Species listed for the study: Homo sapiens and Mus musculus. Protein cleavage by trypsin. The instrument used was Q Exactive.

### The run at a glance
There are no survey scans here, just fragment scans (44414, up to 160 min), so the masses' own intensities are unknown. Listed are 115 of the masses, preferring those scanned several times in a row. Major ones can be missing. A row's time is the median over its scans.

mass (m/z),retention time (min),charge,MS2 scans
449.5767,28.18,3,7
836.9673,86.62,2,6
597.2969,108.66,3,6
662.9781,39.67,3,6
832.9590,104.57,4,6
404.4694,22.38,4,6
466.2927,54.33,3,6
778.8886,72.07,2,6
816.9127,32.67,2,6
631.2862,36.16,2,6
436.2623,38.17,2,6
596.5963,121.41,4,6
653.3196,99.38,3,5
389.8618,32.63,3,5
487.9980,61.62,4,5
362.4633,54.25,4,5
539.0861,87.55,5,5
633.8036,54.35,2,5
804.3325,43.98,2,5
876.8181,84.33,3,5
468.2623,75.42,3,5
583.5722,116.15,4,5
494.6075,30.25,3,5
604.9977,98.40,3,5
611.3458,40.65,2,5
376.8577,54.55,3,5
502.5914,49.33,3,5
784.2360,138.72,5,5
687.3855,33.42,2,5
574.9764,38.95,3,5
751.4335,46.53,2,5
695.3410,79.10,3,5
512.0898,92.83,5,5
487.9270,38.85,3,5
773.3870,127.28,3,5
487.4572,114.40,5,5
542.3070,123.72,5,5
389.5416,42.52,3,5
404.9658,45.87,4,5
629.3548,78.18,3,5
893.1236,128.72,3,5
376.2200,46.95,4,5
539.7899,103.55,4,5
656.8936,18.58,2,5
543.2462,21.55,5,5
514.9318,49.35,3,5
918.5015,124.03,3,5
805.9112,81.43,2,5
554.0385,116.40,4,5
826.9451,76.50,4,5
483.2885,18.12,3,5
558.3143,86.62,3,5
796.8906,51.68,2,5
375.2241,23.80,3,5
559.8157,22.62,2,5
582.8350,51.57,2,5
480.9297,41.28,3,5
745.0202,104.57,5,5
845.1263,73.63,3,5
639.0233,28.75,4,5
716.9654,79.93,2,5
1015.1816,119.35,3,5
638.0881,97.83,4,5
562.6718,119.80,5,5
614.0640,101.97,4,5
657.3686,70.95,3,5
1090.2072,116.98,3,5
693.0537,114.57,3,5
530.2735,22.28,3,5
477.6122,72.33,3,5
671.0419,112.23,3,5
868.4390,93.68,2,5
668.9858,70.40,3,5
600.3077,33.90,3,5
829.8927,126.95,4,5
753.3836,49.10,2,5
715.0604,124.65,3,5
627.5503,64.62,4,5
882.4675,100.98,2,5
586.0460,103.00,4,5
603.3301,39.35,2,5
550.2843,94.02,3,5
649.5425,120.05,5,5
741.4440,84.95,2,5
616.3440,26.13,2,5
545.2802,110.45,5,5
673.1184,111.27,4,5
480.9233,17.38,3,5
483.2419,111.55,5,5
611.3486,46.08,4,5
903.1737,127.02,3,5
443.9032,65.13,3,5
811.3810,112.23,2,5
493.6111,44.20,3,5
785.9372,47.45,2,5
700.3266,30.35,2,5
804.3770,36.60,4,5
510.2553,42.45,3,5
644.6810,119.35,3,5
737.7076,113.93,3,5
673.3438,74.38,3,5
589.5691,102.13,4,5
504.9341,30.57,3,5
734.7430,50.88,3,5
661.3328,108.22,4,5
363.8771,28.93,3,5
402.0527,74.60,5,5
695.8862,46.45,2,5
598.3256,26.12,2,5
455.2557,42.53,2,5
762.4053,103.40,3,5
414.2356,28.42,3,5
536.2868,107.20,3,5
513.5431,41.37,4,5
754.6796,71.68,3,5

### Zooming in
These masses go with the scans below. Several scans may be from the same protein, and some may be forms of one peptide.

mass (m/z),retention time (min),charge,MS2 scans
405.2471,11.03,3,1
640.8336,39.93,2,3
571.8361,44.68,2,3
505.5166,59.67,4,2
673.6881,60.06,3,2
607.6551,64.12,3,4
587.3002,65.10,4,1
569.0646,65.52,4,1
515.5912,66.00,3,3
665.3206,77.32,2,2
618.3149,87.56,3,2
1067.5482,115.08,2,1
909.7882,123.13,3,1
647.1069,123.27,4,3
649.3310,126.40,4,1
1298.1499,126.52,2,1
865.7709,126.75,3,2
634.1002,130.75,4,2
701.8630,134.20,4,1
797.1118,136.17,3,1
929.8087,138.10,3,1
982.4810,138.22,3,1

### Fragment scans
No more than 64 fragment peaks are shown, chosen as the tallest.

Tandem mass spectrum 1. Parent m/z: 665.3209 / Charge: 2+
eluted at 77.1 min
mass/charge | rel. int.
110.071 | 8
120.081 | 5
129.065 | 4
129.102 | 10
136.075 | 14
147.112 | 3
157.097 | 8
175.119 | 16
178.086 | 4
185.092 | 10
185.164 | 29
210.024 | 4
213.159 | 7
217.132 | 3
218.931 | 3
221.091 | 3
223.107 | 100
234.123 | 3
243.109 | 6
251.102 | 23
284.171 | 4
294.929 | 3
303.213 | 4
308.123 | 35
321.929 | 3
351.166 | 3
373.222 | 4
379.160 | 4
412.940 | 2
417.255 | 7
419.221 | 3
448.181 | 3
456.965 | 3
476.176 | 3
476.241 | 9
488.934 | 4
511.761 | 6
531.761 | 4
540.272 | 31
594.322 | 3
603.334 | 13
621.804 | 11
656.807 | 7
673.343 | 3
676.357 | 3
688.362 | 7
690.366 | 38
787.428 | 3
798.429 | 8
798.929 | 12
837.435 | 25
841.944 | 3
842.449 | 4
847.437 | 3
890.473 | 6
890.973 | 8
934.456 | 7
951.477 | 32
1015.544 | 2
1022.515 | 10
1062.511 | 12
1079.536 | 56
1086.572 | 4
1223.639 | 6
Peptide call: SYGANFSWNKR
Confidence in the match: very high, 99%
Source protein: NADH dehydrogenase [ubiquinone] iron-sulfur protein 4, mitochondrial (NDUFS4, O43181)
Annotated peaks:
immonium F: 120.081
int. GA: 129.065
immonium Y: 136.075
y(1): 175.119
int. YG: 221.091
a(2): 223.107
int. GAN: 243.109
b(2): 251.102
y(2): 303.213
b(3): 308.123
a(4): 351.166
b(4): 379.160
y(3): 417.255
y(6)^2: 419.221
b(5)-17: 476.176
y(7)^2: 476.241
y(8)^2: 511.761
y(9)-17^2: 531.761
y(9)^2: 540.272
y(4): 603.334
y(10)^2: 621.804
p-17^2: 656.807
y(5)-17: 673.343
y(5): 690.366
y(6): 837.435
y(7)-17: 934.456
y(7): 951.477
y(8): 1022.515
y(9)-17: 1062.511
y(9): 1079.536
Probably co-isolated: VIPSPFKHADIVTTTTHK, 3+, precursor 664.70. Ions: y(1) 147.112, b(2) 213.159, y(2) 284.171, y(6) 688.362, y(7) 787.428, y(9) 1015.544, y(10) 1086.572, y(11) 1223.639

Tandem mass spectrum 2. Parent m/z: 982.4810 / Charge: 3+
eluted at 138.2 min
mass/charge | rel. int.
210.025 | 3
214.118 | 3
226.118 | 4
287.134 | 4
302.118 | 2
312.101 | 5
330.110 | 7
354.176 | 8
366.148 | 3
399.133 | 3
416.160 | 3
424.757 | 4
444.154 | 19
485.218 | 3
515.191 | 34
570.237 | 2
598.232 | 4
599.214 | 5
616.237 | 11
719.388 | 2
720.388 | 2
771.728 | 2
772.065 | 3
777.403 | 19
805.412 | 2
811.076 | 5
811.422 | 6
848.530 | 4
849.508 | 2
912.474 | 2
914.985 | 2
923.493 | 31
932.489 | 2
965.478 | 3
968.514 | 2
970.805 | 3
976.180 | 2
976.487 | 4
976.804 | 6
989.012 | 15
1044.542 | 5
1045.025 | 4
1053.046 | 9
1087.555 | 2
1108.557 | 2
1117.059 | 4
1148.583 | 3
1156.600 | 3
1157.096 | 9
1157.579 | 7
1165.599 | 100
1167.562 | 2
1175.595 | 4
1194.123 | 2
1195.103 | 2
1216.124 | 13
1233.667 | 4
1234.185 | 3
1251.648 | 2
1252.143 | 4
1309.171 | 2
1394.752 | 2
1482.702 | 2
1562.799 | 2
Peptide call: C(pyrocam)SVNATPQQMPQTEKAVEDFLRSIGR
Confidence in the match: low, 40%
Source protein: Presequence protease, mitochondrial (PITRM1, Q5JRX3), if the peptide is right
Annotated peaks:
int. VN: 214.118
int. PQ: 226.118
int. NAT: 287.134
a(3): 302.118
b(3)-18: 312.101
b(3): 330.110
int. PQQ: 354.176
a(4): 416.160
y(7)^2: 424.757
b(4): 444.154
int. PQQM: 485.218
b(5): 515.191
b(6)-18: 598.232
b(6)-17: 599.214
b(6): 616.237
y(16)-17^2: 914.985
y(16)^2: 923.493
p-17^3: 976.804
y(17)^2: 989.012
y(18)^2: 1053.046
y(19)-17^2: 1108.557
y(20)-18^2: 1156.600
y(20)-17^2: 1157.096
y(20)^2: 1165.599
y(21)^2: 1216.124
y(22)^2: 1251.648
y(22)^2 M+1: 1252.143

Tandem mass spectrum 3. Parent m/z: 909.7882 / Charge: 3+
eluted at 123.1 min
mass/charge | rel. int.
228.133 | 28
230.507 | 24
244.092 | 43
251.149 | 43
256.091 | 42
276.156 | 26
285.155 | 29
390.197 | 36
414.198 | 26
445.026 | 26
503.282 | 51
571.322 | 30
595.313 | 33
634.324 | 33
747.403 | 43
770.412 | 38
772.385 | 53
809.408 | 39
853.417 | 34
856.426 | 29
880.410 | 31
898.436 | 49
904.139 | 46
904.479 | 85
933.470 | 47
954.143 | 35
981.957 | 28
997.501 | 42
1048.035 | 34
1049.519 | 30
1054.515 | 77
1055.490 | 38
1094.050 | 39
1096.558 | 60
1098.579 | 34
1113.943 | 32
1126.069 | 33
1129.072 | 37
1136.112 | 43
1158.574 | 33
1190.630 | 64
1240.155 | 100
Peptide call: AVNEQGKEVTEFGNKYWLMLNEK
Confidence in the match: high, 90%
Source protein: Prostaglandin E synthase 2 (PTGES2, Q9H7Z7)
Annotated peaks:
y(2): 276.156
b(3): 285.155
y(3): 390.197
b(4): 414.198
y(4): 503.282
y(5): 634.324
y(6): 747.403
b(8): 856.426
y(7): 933.470
b(17)-18^2: 981.957
y(8): 1096.558

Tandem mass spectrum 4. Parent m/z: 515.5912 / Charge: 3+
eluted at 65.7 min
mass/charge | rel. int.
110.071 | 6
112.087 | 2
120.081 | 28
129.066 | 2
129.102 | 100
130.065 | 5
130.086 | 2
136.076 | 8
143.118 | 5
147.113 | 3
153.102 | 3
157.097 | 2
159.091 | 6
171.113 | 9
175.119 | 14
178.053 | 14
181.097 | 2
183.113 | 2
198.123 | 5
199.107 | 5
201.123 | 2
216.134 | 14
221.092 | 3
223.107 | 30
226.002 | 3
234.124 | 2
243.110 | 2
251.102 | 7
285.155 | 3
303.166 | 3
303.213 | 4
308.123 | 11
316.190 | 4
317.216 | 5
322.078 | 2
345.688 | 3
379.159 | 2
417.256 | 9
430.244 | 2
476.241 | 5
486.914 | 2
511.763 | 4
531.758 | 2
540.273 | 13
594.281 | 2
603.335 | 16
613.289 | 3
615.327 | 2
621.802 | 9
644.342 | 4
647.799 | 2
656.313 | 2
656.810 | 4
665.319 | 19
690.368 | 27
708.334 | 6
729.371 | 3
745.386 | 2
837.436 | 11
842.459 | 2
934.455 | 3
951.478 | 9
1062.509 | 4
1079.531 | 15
Against scan 1, the neutral mass is about 215.12 Da heavier. Shared peaks include that scan's y(5), y(6), y(7), y(7)^2, y(8)^2, y(9), y(9)^2 and y(10)^2. Shifted by that mass: scan 1's b(4) to 594.281 (b(6) here).
Peptide call: SKSYGANFSWNKR
Confidence in the match: very high, 99%
Source protein: NADH dehydrogenase [ubiquinone] iron-sulfur protein 4, mitochondrial (NDUFS4, O43181)
Annotated peaks:
immonium R-17: 112.087
immonium F: 120.081
int. GA: 129.066
immonium Y: 136.076
immonium W: 159.091
y(1): 175.119
b(2)-18: 198.123
b(2)-17: 199.107
b(2): 216.134
int. YG: 221.092
int. SY-28: 223.107
int. GAN: 243.110
int. SY: 251.102
b(3)-18: 285.155
b(3): 303.166
y(2): 303.213
int. SYG: 308.123
y(5)^2: 345.688
int. SYGA: 379.159
y(3): 417.256
y(7)^2: 476.241
y(8)^2: 511.763
y(9)-17^2: 531.758
y(9)^2: 540.273
b(6): 594.281
y(4): 603.335
y(10)-17^2: 613.289
y(10)^2: 621.802
y(11)-18^2: 656.313
y(11)-17^2: 656.810
y(11)^2: 665.319
y(5): 690.368
b(7): 708.334
y(12)^2: 729.371
y(6): 837.436
y(7)-17: 934.455
y(7): 951.478
y(9)-17: 1062.509
y(9): 1079.531

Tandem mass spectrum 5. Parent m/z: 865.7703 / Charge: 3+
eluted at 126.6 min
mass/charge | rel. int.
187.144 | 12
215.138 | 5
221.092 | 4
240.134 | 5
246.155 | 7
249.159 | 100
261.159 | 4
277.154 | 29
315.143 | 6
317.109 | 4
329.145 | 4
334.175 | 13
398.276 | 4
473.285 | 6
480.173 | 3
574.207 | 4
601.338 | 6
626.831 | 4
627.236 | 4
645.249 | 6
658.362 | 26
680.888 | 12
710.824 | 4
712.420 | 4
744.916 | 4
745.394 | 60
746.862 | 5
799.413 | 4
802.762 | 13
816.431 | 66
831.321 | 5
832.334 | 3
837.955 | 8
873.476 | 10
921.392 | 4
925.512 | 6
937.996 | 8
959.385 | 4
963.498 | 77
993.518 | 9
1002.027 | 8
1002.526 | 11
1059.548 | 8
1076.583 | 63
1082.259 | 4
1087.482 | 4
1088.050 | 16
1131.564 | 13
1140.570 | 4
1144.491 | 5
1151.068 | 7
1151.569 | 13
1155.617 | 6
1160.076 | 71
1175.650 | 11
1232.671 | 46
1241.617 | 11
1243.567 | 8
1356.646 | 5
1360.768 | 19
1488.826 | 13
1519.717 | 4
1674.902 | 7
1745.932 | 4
Peptide call: LYGSGDQEAWQKGVLFASGQNLAR
Confidence in the match: very high, 99%
Source protein: Cytosol aminopeptidase (LAP3, P28838)
Annotated peaks:
int. YG: 221.092
y(2): 246.155
a(2): 249.159
int. LF: 261.159
b(2): 277.154
int. WQ: 315.143
int. GSGD: 317.109
int. QEA: 329.145
b(3): 334.175
int. KGVL: 398.276
y(4): 473.285
y(5): 601.338
y(6): 658.362
y(13)^2: 680.888
b(13)^2: 710.824
y(14)^2: 744.916
y(7): 745.394
y(8): 816.431
y(15)^2: 837.955
y(16)^2: 873.476
b(9): 921.392
y(17)^2: 937.996
y(9): 963.498
y(18)-17^2: 993.518
y(18)^2: 1002.027
y(18)^2 M+1: 1002.526
y(10): 1076.583
y(20)^2: 1088.050
y(21)^2: 1131.564
y(22)-18^2: 1151.068
y(22)-17^2: 1151.569
y(22)^2: 1160.076
y(11): 1175.650
y(12): 1232.671
y(23)^2: 1241.617
y(13): 1360.768
y(14): 1488.826
b(14): 1519.717
y(15): 1674.902
y(16): 1745.932

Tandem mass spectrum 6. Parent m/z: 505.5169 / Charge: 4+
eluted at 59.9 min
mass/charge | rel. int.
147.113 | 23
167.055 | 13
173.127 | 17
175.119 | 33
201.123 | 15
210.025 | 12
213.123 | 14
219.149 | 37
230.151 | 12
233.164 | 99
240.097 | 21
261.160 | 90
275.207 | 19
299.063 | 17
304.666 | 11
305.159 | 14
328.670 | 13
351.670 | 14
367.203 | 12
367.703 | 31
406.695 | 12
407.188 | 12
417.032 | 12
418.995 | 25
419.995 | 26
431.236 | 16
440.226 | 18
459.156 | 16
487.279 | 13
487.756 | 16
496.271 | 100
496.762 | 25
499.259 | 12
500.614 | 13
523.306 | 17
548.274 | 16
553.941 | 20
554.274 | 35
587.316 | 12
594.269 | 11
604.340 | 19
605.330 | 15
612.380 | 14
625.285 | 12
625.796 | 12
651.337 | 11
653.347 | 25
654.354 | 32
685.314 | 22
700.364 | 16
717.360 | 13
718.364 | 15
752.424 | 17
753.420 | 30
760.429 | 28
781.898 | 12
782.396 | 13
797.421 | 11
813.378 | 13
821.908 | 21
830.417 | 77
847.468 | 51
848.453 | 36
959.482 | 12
Peptide call: IFVPARNNMQ(deam)SGVNNTKK
Confidence in the match: low, 45%
Also possible: IFVPARN(deam)NMQSGVNNTKK (very low, 20%); IFVPARNN(deam)MQSGVNNTKK (very low, 15%)
These differ only in where the modification sits.
Source protein: NADH dehydrogenase [ubiquinone] iron-sulfur protein 4, mitochondrial (NDUFS4, O43181)
Annotated peaks for the first candidate:
y(1): 147.113
a(2): 233.164
b(2): 261.160
y(2): 275.207
y(15)^3: 553.941
y(10)^2: 554.274
y(5)-17: 587.316
y(5): 604.340
y(7): 760.429
y(14)^2: 781.898
y(14)^2 M+1: 782.396
y(15)-17^2: 821.908
y(15)^2: 830.417
y(8): 847.468
y(9)-17: 959.482

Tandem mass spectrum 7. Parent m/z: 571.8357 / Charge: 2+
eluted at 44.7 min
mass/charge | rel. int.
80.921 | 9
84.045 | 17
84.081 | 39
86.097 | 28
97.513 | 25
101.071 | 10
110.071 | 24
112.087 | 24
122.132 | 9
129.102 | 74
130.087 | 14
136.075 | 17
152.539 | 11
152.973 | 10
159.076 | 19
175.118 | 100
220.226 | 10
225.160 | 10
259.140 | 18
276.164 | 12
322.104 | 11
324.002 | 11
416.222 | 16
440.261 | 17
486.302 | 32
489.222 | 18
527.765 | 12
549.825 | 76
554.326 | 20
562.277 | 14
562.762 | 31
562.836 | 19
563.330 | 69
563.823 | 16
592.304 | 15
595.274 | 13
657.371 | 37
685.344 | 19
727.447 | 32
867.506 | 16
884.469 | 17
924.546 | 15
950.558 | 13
Peptide call: TGTRLQPLTR
Confidence in the match: very high, 99%
Source protein: Endoribonuclease YbeY (YBEY, P58557)
Annotated peaks:
immonium Q-17: 84.045
immonium L/I: 86.097
immonium Q: 101.071
immonium R-17: 112.087
b(2): 159.076
y(1): 175.118
y(2)-17: 259.140
y(2): 276.164
b(4): 416.222
y(4): 486.302
p-18^2: 562.836
p-17^2: 563.330
b(6): 657.371
y(6): 727.447
b(8): 867.506
b(9)-18: 950.558

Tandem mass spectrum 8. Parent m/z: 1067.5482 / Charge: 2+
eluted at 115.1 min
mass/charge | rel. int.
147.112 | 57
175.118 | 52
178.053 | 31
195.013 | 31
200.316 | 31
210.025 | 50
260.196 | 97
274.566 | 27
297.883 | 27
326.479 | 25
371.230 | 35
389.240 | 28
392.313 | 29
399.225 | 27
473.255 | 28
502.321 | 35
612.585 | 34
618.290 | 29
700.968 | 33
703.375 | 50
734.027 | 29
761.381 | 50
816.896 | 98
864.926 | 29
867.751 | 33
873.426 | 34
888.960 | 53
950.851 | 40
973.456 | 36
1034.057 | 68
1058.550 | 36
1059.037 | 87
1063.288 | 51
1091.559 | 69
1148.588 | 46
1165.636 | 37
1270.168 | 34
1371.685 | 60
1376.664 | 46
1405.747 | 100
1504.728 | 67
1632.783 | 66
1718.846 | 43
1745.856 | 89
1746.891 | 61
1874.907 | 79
Peptide call: LGC(cam)GLLDYREQAQQIELK
Confidence in the match: high, 90%
Source protein: Presequence protease, mitochondrial (PITRM1, Q5JRX3)
Annotated peaks:
y(1): 147.112
y(2): 260.196
y(3)-18: 371.230
y(3): 389.240
int. GLLD: 399.225
y(4): 502.321
y(11)^2: 703.375
b(14)^2: 816.896
b(15)-17^2: 864.926
b(15)^2: 873.426
p-18^2: 1058.550
p-17^2: 1059.037
b(12): 1376.664
y(11): 1405.747
b(13): 1504.728
b(14): 1632.783
b(15): 1745.856
b(16): 1874.907

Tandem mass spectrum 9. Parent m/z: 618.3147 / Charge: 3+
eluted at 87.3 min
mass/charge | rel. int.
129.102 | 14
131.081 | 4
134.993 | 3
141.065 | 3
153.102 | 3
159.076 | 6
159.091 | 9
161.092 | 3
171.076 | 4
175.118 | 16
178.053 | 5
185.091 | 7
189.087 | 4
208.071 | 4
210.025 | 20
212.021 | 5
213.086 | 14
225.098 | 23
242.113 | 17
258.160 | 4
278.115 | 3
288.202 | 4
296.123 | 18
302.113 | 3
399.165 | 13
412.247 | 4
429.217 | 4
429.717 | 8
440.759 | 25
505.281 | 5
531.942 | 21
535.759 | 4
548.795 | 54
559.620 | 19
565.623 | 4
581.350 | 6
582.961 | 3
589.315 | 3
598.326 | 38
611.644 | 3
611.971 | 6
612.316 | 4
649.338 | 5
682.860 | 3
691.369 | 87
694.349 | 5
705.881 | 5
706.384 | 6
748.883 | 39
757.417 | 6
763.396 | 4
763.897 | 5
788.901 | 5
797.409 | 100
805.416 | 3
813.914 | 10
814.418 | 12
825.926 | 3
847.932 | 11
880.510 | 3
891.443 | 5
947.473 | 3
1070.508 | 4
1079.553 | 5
Peptide call: ASTPDWVSEGPQPGLRR
Confidence in the match: very high, 99%
Source protein: Mitotic interactor and substrate of PLK1 (MISP, Q8IVT2)
Annotated peaks:
a(2): 131.081
b(2)-18: 141.065
b(2): 159.076
immonium W: 159.091
int. ST-28: 161.092
int. ST-18: 171.076
y(1): 175.118
int. PD-28: 185.091
int. ST: 189.087
int. PD: 213.086
b(3)-18: 242.113
int. DW: 302.113
int. PDW: 399.165
y(7)^2: 412.247
y(8)^2: 440.759
y(9)^2: 505.281
y(14)^3: 531.942
y(10)^2: 548.795
y(15)^3: 565.623
y(5)-17: 581.350
y(11)^2: 598.326
p-18^3: 612.316
y(12)-17^2: 682.860
y(12)^2: 691.369
y(13)^2: 748.883
y(14)-17^2: 788.901
y(14)^2: 797.409
y(15)^2: 847.932
y(8): 880.510
y(16)^2: 891.443
y(10)-17: 1079.553

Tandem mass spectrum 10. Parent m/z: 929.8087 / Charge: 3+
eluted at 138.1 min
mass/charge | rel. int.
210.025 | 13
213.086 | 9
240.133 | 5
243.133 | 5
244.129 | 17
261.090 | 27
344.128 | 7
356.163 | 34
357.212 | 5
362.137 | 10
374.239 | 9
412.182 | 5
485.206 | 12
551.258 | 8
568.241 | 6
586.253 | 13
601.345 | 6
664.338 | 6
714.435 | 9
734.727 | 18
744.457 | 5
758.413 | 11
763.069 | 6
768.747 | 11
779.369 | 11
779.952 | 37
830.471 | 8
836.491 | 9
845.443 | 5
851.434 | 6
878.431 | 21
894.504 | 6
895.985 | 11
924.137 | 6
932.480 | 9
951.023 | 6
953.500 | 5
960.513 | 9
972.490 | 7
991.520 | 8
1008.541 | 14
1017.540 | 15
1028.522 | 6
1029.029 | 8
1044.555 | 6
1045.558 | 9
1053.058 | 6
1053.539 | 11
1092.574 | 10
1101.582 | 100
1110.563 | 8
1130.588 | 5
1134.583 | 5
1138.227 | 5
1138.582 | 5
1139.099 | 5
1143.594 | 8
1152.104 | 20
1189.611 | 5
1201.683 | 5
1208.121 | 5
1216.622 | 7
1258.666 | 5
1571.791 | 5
Peptide call: (pyro)-QLMETPANEMTPTRFAEIIEKNLK
Confidence in the match: high, 90%
Source protein: Cytosol aminopeptidase (LAP3, P28838)
Annotated peaks:
int. EI: 243.133
int. ME: 261.090
int. MET-18: 344.128
b(3): 356.163
y(3)-17: 357.212
int. MET: 362.137
y(3): 374.239
int. PANE: 412.182
b(4): 485.206
b(5)-18: 568.241
b(5): 586.253
y(6): 744.457
y(13)^2: 779.952
y(14)^2: 830.471
y(15)^2: 895.985
p-17^3: 924.137
y(16)^2: 960.513
y(17)-18^2: 1008.541
y(17)^2: 1017.540
y(18)^2: 1053.058
y(19)-18^2: 1092.574
y(19)^2: 1101.582
y(20)-17^2: 1143.594
y(20)^2: 1152.104
y(21)-17^2: 1208.121
y(21)^2: 1216.622

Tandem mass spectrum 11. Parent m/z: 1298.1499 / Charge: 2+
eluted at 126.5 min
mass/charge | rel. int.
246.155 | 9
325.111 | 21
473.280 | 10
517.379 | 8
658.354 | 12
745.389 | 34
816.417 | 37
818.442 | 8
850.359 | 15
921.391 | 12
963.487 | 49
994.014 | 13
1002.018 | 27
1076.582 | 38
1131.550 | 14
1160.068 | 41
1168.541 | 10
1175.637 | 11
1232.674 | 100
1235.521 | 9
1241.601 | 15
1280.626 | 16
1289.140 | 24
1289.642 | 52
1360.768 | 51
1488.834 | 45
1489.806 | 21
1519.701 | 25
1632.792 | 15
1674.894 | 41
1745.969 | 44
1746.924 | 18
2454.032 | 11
The same neutral mass as scan 5, at another charge and at about the same time. Shared peaks include that scan's y(13), y(14), y(15), y(16), y(18)^2, y(21)^2, y(22)^2 and y(23)^2.
Peptide call: LYGSGDQEAWQKGVLFASGQNLAR
Confidence in the match: very high, 99%
Source protein: Cytosol aminopeptidase (LAP3, P28838)
Annotated peaks:
y(2): 246.155
y(4): 473.280
y(6): 658.354
y(7): 745.389
y(8): 816.417
b(8): 850.359
b(9): 921.391
y(9): 963.487
y(18)^2: 1002.018
y(10): 1076.582
y(21)^2: 1131.550
y(22)^2: 1160.068
y(11): 1175.637
y(12): 1232.674
b(11): 1235.521
y(23)^2: 1241.601
p-18^2: 1289.140
p-17^2: 1289.642
y(13): 1360.768
y(14): 1488.834
b(14): 1519.701
b(15): 1632.792
y(15): 1674.894
y(16): 1745.969

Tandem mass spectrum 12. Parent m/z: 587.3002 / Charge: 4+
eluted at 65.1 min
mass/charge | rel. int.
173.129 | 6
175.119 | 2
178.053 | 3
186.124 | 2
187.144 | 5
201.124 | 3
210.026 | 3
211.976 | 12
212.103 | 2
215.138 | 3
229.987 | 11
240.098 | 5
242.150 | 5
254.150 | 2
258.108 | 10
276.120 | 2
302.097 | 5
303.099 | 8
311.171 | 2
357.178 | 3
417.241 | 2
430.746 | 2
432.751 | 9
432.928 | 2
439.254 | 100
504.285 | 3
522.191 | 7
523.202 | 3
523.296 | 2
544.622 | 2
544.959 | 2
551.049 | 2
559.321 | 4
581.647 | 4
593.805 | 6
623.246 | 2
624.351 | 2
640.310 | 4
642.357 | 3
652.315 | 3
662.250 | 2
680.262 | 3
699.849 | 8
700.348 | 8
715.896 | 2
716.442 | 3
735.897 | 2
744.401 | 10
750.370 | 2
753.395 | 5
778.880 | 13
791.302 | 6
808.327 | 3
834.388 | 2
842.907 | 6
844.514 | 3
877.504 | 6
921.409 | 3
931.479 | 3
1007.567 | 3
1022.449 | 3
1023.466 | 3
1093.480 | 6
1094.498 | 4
Peptide call: SSTVATLQGTPDHGDPRTPGPPR isolated at M+2
Confidence in the match: very high, 99%
Source protein: Mitotic interactor and substrate of PLK1 (MISP, Q8IVT2)
Annotated peaks:
int. TV-28: 173.129
y(1): 175.119
int. TL-28: 187.144
int. TV: 201.124
int. TL: 215.138
int. LQ: 242.150
b(3)-18: 258.108
b(3): 276.120
b(4)-18: 357.178
y(8)-17^2: 430.746
y(8)^2: 439.254
int. PDHGD: 522.191
y(5): 523.296
y(11)^2: 593.805
y(6): 624.351
b(19)^3: 640.310
b(7)-18: 642.357
y(13)^2: 699.849
y(13)^2 M+1: 700.348
y(14)^2: 750.370
y(15)^2: 778.880
y(16)-17^2: 834.388
y(16)^2: 842.907
y(8): 877.504

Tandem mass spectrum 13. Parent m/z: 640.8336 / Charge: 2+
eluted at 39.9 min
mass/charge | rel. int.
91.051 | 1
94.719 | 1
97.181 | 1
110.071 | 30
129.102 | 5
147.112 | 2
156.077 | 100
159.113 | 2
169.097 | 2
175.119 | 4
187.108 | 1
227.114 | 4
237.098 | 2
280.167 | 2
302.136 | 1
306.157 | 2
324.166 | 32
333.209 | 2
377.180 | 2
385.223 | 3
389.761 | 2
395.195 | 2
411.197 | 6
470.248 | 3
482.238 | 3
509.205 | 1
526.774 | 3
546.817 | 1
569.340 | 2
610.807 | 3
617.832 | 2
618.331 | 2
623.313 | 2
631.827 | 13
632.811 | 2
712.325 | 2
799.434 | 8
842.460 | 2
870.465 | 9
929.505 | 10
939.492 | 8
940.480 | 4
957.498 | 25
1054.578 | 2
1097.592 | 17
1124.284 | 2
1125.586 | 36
Peptide call: VERAITEASPAH
Confidence in the match: very high, 99%
Source protein: Prostaglandin E synthase 2 (PTGES2, Q9H7Z7)
Annotated peaks:
immonium H: 110.071
y(1): 156.077
int. PA: 169.097
y(2): 227.114
int. TEA: 302.136
y(3)-18: 306.157
y(3): 324.166
b(3): 385.223
y(4): 411.197
b(9)-18^2: 470.248
y(5): 482.238
y(10)^2: 526.774
b(5): 569.340
p-18^2: 631.827
y(7): 712.325
b(7): 799.434
b(8): 870.465
a(9): 929.505
b(9)-18: 939.492
b(9)-17: 940.480
b(9): 957.498
a(11): 1097.592
b(11): 1125.586

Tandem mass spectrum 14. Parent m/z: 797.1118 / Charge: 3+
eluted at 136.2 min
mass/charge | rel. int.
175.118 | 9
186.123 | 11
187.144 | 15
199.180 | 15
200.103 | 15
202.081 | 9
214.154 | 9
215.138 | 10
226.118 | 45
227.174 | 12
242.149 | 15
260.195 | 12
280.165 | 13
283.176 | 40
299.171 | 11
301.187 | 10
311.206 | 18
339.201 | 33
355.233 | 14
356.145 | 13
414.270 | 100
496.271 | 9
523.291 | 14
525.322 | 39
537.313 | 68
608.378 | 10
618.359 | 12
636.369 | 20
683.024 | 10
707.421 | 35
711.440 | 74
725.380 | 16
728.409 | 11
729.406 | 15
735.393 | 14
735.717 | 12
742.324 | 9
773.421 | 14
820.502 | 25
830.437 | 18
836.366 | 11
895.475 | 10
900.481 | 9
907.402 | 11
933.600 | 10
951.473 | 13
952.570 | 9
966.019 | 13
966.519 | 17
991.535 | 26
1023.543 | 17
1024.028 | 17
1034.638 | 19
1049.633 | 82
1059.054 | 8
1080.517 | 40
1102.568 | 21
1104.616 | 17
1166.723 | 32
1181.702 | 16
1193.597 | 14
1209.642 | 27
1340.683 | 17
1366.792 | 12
Peptide call: QILLGPN(deam)TGLSGGMPGALPSLPGKI
Confidence in the match: moderate, 80%
Source protein: Mitochondrial import receptor subunit TOM22 homolog (TOMM22, Q9NS69), if the peptide is right
Annotated peaks:
int. SGG: 202.081
a(2): 214.154
int. PGA: 226.118
b(2): 242.149
y(2): 260.195
int. PGK: 283.176
int. PGAL: 339.201
b(3): 355.233
y(4): 414.270
y(11)^2: 525.322
y(7): 711.440
y(10): 952.570
b(10)-17: 991.535
y(11): 1049.633
b(13): 1209.642
b(14): 1340.683

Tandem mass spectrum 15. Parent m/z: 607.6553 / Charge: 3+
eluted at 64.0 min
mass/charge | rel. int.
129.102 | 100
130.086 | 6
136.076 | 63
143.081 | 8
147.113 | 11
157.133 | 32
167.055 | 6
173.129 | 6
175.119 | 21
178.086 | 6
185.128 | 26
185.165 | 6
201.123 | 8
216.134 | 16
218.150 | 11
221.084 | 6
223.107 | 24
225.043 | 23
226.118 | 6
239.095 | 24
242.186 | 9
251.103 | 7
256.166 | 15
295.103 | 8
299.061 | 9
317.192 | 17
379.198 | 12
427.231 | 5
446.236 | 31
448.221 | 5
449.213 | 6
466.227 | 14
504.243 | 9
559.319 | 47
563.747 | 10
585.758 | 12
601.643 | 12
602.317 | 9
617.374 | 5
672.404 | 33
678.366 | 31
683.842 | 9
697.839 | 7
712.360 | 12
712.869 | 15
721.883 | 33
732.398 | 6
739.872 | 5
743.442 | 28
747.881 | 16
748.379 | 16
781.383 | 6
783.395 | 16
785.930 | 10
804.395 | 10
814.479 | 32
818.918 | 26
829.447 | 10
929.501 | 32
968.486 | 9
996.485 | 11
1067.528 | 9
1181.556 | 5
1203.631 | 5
Peptide call: ALAAAGYDVEKN(deam)NSRIK
Confidence in the match: very high, 98%
Source protein: Histone H1.2 (H1-2, P16403) (or a close relative)
Annotated peaks:
y(1)-18: 129.102
y(1)-17: 130.086
immonium Y: 136.076
y(1): 147.113
a(2): 157.133
b(2): 185.128
y(2)-18: 242.186
b(3): 256.166
p-18^3: 601.643
y(10)^2: 602.317
y(5): 617.374
y(12)^2: 712.360
y(12)^2 M+1: 712.869
y(6): 732.398
y(13)^2: 747.881
y(13)^2 M+1: 748.379
b(15)^2: 781.383
y(14)^2: 783.395
y(15)^2: 818.918
y(10): 1203.631

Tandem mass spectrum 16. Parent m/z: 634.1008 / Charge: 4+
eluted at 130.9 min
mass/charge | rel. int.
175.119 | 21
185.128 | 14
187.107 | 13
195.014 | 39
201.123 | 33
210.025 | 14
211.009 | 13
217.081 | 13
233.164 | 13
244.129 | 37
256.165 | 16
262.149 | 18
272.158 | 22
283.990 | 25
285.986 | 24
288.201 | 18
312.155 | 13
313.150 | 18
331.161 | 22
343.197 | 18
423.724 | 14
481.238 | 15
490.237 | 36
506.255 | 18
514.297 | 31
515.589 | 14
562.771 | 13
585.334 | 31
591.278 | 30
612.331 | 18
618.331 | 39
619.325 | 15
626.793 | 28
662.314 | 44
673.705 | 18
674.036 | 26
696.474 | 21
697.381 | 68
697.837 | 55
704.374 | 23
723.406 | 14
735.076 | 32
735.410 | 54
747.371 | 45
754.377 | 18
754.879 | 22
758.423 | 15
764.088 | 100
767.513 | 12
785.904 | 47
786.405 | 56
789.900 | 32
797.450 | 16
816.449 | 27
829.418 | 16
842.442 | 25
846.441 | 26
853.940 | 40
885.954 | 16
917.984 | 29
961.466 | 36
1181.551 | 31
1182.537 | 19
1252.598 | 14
Peptide call: SGVSLAALKKALAAAGYDVEKNNSR
Confidence in the match: very high, 99%
Source protein: Histone H1.2 (H1-2, P16403) (or a close relative)
Annotated peaks:
y(1): 175.119
int. LA: 185.128
int. VS: 187.107
int. SL: 201.123
b(3): 244.129
int. LAA: 256.165
y(2): 262.149
int. SLA: 272.158
b(4)-18: 313.150
b(4): 331.161
int. SLAA: 343.197
y(7)^2: 423.724
y(8)^2: 481.238
y(4): 490.237
y(9)^2: 562.771
y(10)^2: 591.278
y(17)^3: 612.331
y(5): 618.331
y(11)^2: 626.793
y(12)^2: 662.314
y(19)^3: 673.705
y(19)^3 M+1: 674.036
y(20)^3: 697.381
y(13)^2: 697.837
y(21)^3: 735.076
y(21)^3 M+1: 735.410
y(6): 747.371
y(14)^2: 754.377
y(14)^2 M+1: 754.879
y(22)^3: 764.088
y(15)^2: 789.900
y(7)-17: 829.418
y(7): 846.441
y(16)^2: 853.940
y(17)^2: 917.984
y(8): 961.466
y(10): 1181.551
y(11): 1252.598

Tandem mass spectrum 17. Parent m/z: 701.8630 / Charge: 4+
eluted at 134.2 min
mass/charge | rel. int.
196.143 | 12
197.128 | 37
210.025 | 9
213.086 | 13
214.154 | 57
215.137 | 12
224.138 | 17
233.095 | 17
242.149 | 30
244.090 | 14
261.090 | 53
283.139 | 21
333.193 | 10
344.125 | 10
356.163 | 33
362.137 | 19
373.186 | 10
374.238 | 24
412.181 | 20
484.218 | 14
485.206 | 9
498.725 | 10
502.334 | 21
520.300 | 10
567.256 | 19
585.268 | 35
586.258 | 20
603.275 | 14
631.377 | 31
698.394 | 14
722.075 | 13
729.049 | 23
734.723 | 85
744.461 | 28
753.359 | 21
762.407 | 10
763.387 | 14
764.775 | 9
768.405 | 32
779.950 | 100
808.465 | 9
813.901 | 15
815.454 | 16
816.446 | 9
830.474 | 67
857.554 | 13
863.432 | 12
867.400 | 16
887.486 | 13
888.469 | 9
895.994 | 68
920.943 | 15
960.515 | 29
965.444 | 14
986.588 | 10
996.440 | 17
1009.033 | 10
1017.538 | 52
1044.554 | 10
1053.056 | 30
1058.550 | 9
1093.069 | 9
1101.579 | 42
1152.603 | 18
Against scan 10, the neutral mass is about 17.02 Da heavier. The peaks in common include scan 10's y(6), y(13)^2, y(14)^2, y(15)^2, y(16)^2, y(17)^2, y(18)^2 and y(19)^2. Moved by the same mass: scan 10's b(3) to 373.186, b(5) to 603.275.
Peptide call: QLMETPANEMTPTRFAEIIEKNLK
Confidence in the match: very high, 99%
Source protein: Cytosol aminopeptidase (LAP3, P28838)
Annotated peaks:
a(2): 214.154
b(2)-18: 224.138
int. MT: 233.095
b(2): 242.149
int. NE: 244.090
int. ME: 261.090
int. PAN: 283.139
int. MET-18: 344.125
b(3)-17: 356.163
int. MET: 362.137
b(3): 373.186
y(3): 374.238
int. PANE: 412.181
b(4)-18: 484.218
b(4)-17: 485.206
y(4): 502.334
y(13)^3: 520.300
b(5)-18: 585.268
b(5)-17: 586.258
b(5): 603.275
y(5): 631.377
y(19)^3: 734.723
y(6): 744.461
b(7)-18: 753.359
y(20)^3: 768.405
y(13)^2: 779.950
y(14)^2: 830.474
b(8)-18: 867.400
y(15)-17^2: 887.486
y(15)^2: 895.994
y(16)^2: 960.515
b(17)-18^2: 965.444
y(8): 986.588
b(9)-18: 996.440
y(17)^2: 1017.538
y(18)^2: 1053.056
y(19)-17^2: 1093.069
y(19)^2: 1101.579

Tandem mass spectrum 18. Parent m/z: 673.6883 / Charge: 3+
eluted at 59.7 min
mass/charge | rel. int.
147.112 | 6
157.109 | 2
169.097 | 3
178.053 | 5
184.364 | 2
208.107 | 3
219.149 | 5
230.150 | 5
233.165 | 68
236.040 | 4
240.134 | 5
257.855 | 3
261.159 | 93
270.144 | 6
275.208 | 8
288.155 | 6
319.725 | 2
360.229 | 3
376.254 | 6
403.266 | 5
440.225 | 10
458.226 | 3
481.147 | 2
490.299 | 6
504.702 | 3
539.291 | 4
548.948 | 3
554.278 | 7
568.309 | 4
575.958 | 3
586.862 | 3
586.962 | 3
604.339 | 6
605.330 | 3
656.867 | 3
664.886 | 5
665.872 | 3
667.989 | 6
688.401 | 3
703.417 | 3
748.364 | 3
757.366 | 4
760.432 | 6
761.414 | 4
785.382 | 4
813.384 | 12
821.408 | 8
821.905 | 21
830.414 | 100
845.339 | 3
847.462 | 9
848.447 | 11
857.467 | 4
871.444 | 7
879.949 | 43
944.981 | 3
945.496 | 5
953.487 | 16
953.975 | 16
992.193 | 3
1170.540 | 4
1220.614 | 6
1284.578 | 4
Peptide call: IFVPARN(deam)NMQSGVNNTKK
Confidence in the match: low, 40%
Also possible: IFVPARNNMQSGVN(deam)NTKK (very low, 20%); IFVPARNNMQ(deam)SGVNNTKK (very low, 15%); IFVPARNN(deam)MQSGVNNTKK (very low, 10%)
These differ only in where the modification sits.
Source protein: NADH dehydrogenase [ubiquinone] iron-sulfur protein 4, mitochondrial (NDUFS4, O43181)
Annotated peaks for the first candidate:
y(1): 147.112
int. PA: 169.097
int. TK: 230.150
a(2): 233.165
b(2): 261.159
y(2): 275.208
b(3): 360.229
y(3): 376.254
int. PARN(deam): 440.225
y(4): 490.299
y(5): 604.339
y(6): 703.417
y(7): 760.432
b(15)-18^2: 813.384
y(15)-18^2: 821.408
y(15)-17^2: 821.905
y(15)^2: 830.414
y(8): 847.462
y(16)-17^2: 871.444
y(16)^2: 879.949
y(17)-17^2: 944.981
y(17)^2: 953.487
y(11): 1220.614

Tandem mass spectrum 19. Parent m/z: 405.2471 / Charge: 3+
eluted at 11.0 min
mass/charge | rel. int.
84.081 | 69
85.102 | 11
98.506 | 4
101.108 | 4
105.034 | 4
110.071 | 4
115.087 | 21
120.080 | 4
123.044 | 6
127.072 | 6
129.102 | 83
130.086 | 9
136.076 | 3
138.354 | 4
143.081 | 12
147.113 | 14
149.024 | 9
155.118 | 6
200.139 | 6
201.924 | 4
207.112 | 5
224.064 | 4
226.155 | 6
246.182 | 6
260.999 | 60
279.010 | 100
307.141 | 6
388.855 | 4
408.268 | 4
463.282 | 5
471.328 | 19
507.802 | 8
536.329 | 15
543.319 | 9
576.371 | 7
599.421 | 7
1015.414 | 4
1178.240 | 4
Peptide call: KAASGEAKPKVK
Confidence in the match: very high, 99%
Source protein: Histone H1.2 (H1-2, P16403)
Annotated peaks:
immonium K-17: 84.081
a(1): 101.108
y(1)-18: 129.102
y(1)-17: 130.086
y(1): 147.113
b(2): 200.139
y(2): 246.182
y(4): 471.328
y(10)^2: 507.802
y(11)^2: 543.319
y(5): 599.421

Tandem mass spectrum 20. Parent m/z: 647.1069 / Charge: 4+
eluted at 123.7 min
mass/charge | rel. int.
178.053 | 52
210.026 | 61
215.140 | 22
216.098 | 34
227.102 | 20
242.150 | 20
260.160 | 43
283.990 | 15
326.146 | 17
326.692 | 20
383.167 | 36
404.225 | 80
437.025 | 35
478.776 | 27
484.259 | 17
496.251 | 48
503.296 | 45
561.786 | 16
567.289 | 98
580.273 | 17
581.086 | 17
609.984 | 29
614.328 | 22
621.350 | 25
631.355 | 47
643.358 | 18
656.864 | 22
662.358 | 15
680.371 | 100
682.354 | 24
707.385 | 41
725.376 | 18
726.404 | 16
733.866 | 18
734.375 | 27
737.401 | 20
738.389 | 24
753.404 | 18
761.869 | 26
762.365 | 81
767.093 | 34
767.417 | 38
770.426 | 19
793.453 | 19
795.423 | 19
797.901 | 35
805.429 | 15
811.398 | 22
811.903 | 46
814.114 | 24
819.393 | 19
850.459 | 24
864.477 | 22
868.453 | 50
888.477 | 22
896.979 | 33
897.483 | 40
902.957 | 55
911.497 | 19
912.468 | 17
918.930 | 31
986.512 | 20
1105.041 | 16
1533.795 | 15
Peptide call: STHGLAILGPENPKIAKDPSWIIQ
Confidence in the match: high, 90%
Source protein: Presequence protease, mitochondrial (PITRM1, Q5JRX3)
Annotated peaks:
y(2)-18: 242.150
y(2): 260.160
b(3): 326.146
b(4): 383.167
b(5): 496.251
b(6): 567.289
b(7)-18: 662.358
b(7): 680.371
b(21)^3: 738.389
b(8): 793.453
y(16)-17^2: 888.477
y(16)^2: 896.979
y(16)^2 M+1: 897.483

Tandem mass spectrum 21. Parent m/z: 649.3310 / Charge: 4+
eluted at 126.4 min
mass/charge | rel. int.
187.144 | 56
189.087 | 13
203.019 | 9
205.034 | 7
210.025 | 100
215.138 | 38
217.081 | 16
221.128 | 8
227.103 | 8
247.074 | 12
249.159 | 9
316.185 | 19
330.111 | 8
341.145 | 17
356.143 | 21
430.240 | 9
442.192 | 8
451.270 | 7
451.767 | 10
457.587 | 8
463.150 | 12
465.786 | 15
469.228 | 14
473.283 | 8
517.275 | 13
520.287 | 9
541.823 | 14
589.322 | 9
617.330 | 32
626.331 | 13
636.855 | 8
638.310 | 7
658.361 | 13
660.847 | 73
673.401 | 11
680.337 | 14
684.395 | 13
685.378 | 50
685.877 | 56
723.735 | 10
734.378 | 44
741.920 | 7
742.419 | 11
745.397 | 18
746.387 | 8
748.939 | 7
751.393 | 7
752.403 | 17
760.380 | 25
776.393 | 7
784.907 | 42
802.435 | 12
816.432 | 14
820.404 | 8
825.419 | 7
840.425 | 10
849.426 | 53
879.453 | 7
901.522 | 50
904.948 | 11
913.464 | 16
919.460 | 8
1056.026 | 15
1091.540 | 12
Peptide call: TLTPAGDLQETFSGMDQVRLMKR
Confidence in the match: very high, 99%
Source protein: Presequence protease, mitochondrial (PITRM1, Q5JRX3)
Annotated peaks:
a(2): 187.144
b(2): 215.138
int. MD: 247.074
b(3): 316.185
int. PAGD: 341.145
y(7)^2: 465.786
y(10)^2: 617.330
b(7)-18: 638.310
y(11)^2: 660.847
y(12)^2: 734.378
b(8)-18: 751.393
y(20)^3: 760.380
y(13)-17^2: 776.393
y(13)^2: 784.907
y(14)-18^2: 840.425
y(14)^2: 849.426
b(9)-18: 879.453
y(15)-17^2: 904.948
y(15)^2: 913.464
y(18)^2: 1056.026
y(19)^2: 1091.540

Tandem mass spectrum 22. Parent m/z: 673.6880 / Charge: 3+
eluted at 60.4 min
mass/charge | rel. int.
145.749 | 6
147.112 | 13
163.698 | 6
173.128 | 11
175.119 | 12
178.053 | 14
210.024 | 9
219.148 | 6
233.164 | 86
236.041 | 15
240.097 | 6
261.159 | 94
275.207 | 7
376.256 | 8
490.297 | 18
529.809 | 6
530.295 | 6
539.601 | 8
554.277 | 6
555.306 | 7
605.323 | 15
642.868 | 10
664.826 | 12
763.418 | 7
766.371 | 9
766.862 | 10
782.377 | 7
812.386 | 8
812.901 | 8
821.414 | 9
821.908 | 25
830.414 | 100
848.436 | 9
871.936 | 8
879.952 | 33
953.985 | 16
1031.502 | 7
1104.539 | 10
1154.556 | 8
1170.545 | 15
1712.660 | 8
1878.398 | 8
Peptide call: IFVPARNNMQSGVN(deam)NTKK
Confidence in the match: high, 95%
Source protein: NADH dehydrogenase [ubiquinone] iron-sulfur protein 4, mitochondrial (NDUFS4, O43181)
Annotated peaks:
y(1): 147.112
a(2): 233.164
b(2): 261.159
y(2): 275.207
y(3): 376.256
y(4): 490.297
y(10)^2: 554.277
y(5): 605.323
y(15)-18^2: 821.414
y(15)-17^2: 821.908
y(15)^2: 830.414
y(16)^2: 879.952

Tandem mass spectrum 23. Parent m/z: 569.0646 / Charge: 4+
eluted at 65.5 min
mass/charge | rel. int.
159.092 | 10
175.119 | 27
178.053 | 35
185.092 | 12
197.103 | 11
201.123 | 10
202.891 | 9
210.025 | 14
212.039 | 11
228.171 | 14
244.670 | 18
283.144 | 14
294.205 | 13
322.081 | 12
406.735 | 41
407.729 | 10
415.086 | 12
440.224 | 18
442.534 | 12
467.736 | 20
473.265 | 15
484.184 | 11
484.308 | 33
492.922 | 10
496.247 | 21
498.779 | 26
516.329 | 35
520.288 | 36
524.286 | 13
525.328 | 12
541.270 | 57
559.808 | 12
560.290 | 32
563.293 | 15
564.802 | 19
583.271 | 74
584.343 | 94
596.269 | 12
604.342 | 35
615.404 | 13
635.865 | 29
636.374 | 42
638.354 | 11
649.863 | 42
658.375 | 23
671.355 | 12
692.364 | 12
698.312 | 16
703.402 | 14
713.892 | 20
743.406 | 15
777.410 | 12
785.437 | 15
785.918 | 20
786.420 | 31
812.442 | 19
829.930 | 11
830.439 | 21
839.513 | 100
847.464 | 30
Peptide call: VRIFVPARNNMQSGVNNTKK
Confidence in the match: high, 90%
Source protein: NADH dehydrogenase [ubiquinone] iron-sulfur protein 4, mitochondrial (NDUFS4, O43181)
Annotated peaks:
b(4): 516.329
b(14)^3: 524.286
p-17^4: 564.802
b(10)^2: 584.343
y(5): 604.342
b(5): 615.404
b(11)^2: 649.863
b(12)^2: 713.892
y(7)-17: 743.406
b(14)-17^2: 777.410
b(14)^2: 785.918
b(14)^2 M+1: 786.420
y(15)^2: 829.930
y(8)-17: 830.439
y(8): 847.464

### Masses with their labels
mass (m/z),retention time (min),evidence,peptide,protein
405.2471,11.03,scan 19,KAASGEAKPKVK,H1-2
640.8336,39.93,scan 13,VERAITEASPAH,PTGES2
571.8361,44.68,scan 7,TGTRLQPLTR,YBEY
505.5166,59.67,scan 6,IFVPARNNMQ(deam)SGVNNTKK (site uncertain),NDUFS4
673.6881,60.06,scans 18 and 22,IFVPARNNMQSGVN(deam)NTKK,NDUFS4
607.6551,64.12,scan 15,ALAAAGYDVEKN(deam)NSRIK,H1-2 (or a close relative)
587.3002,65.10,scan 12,SSTVATLQGTPDHGDPRTPGPPR isolated at M+2,MISP
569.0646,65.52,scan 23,VRIFVPARNNMQSGVNNTKK,NDUFS4
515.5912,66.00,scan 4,SKSYGANFSWNKR,NDUFS4
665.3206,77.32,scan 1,SYGANFSWNKR,NDUFS4
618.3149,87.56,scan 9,ASTPDWVSEGPQPGLRR,MISP
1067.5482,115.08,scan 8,LGC(cam)GLLDYREQAQQIELK,PITRM1
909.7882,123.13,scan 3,AVNEQGKEVTEFGNKYWLMLNEK,PTGES2
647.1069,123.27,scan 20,STHGLAILGPENPKIAKDPSWIIQ,PITRM1
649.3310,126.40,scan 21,TLTPAGDLQETFSGMDQVRLMKR,PITRM1
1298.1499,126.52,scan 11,LYGSGDQEAWQKGVLFASGQNLAR,LAP3
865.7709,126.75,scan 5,LYGSGDQEAWQKGVLFASGQNLAR,LAP3
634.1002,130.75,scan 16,SGVSLAALKKALAAAGYDVEKNNSR,H1-2 (or a close relative)
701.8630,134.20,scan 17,QLMETPANEMTPTRFAEIIEKNLK,LAP3
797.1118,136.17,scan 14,QILLGPN(deam)TGLSGGMPGALPSLPGKI (uncertain),"TOMM22, if the peptide is right"
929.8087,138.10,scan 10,(pyro)-QLMETPANEMTPTRFAEIIEKNLK,LAP3
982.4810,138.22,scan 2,C(pyrocam)SVNATPQQMPQTEKAVEDFLRSIGR (only a guess),"PITRM1, if the peptide is right"

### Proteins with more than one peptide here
- Scans 1, 4, 6, 18, 22 and 23: 4 peptides of NADH dehydrogenase [ubiquinone] iron-sulfur protein 4, mitochondrial (NDUFS4, O43181). These scans cover residues 77-96 and 157-169 of its 175 residues.
- Scans 3 and 13: 2 peptides of Prostaglandin E synthase 2 (PTGES2, Q9H7Z7). These scans cover residues 194-216 and 366-377 of its 377 residues.
- Scans 5, 10, 11 and 17: 2 peptides of Cytosol aminopeptidase (LAP3, P28838). These scans cover residues 177-224 of its 519 residues.
- Scans 8, 20 and 21: 3 peptides of Presequence protease, mitochondrial (PITRM1, Q5JRX3). These scans cover residues 625-642, 729-751 and 1014-1037 of its 1037 residues. Scan 2 may belong here too.
- Scans 9 and 12: 2 peptides of Mitotic interactor and substrate of PLK1 (MISP, Q8IVT2). These scans cover residues 155-177 and 375-391 of its 679 residues.
- Scans 15, 16 and 19: 3 peptides of Histone H1.2 (H1-2, P16403). These scans cover residues 55-81 and 110-121 of its 213 residues. 2 of the peptides could also come from a close relative.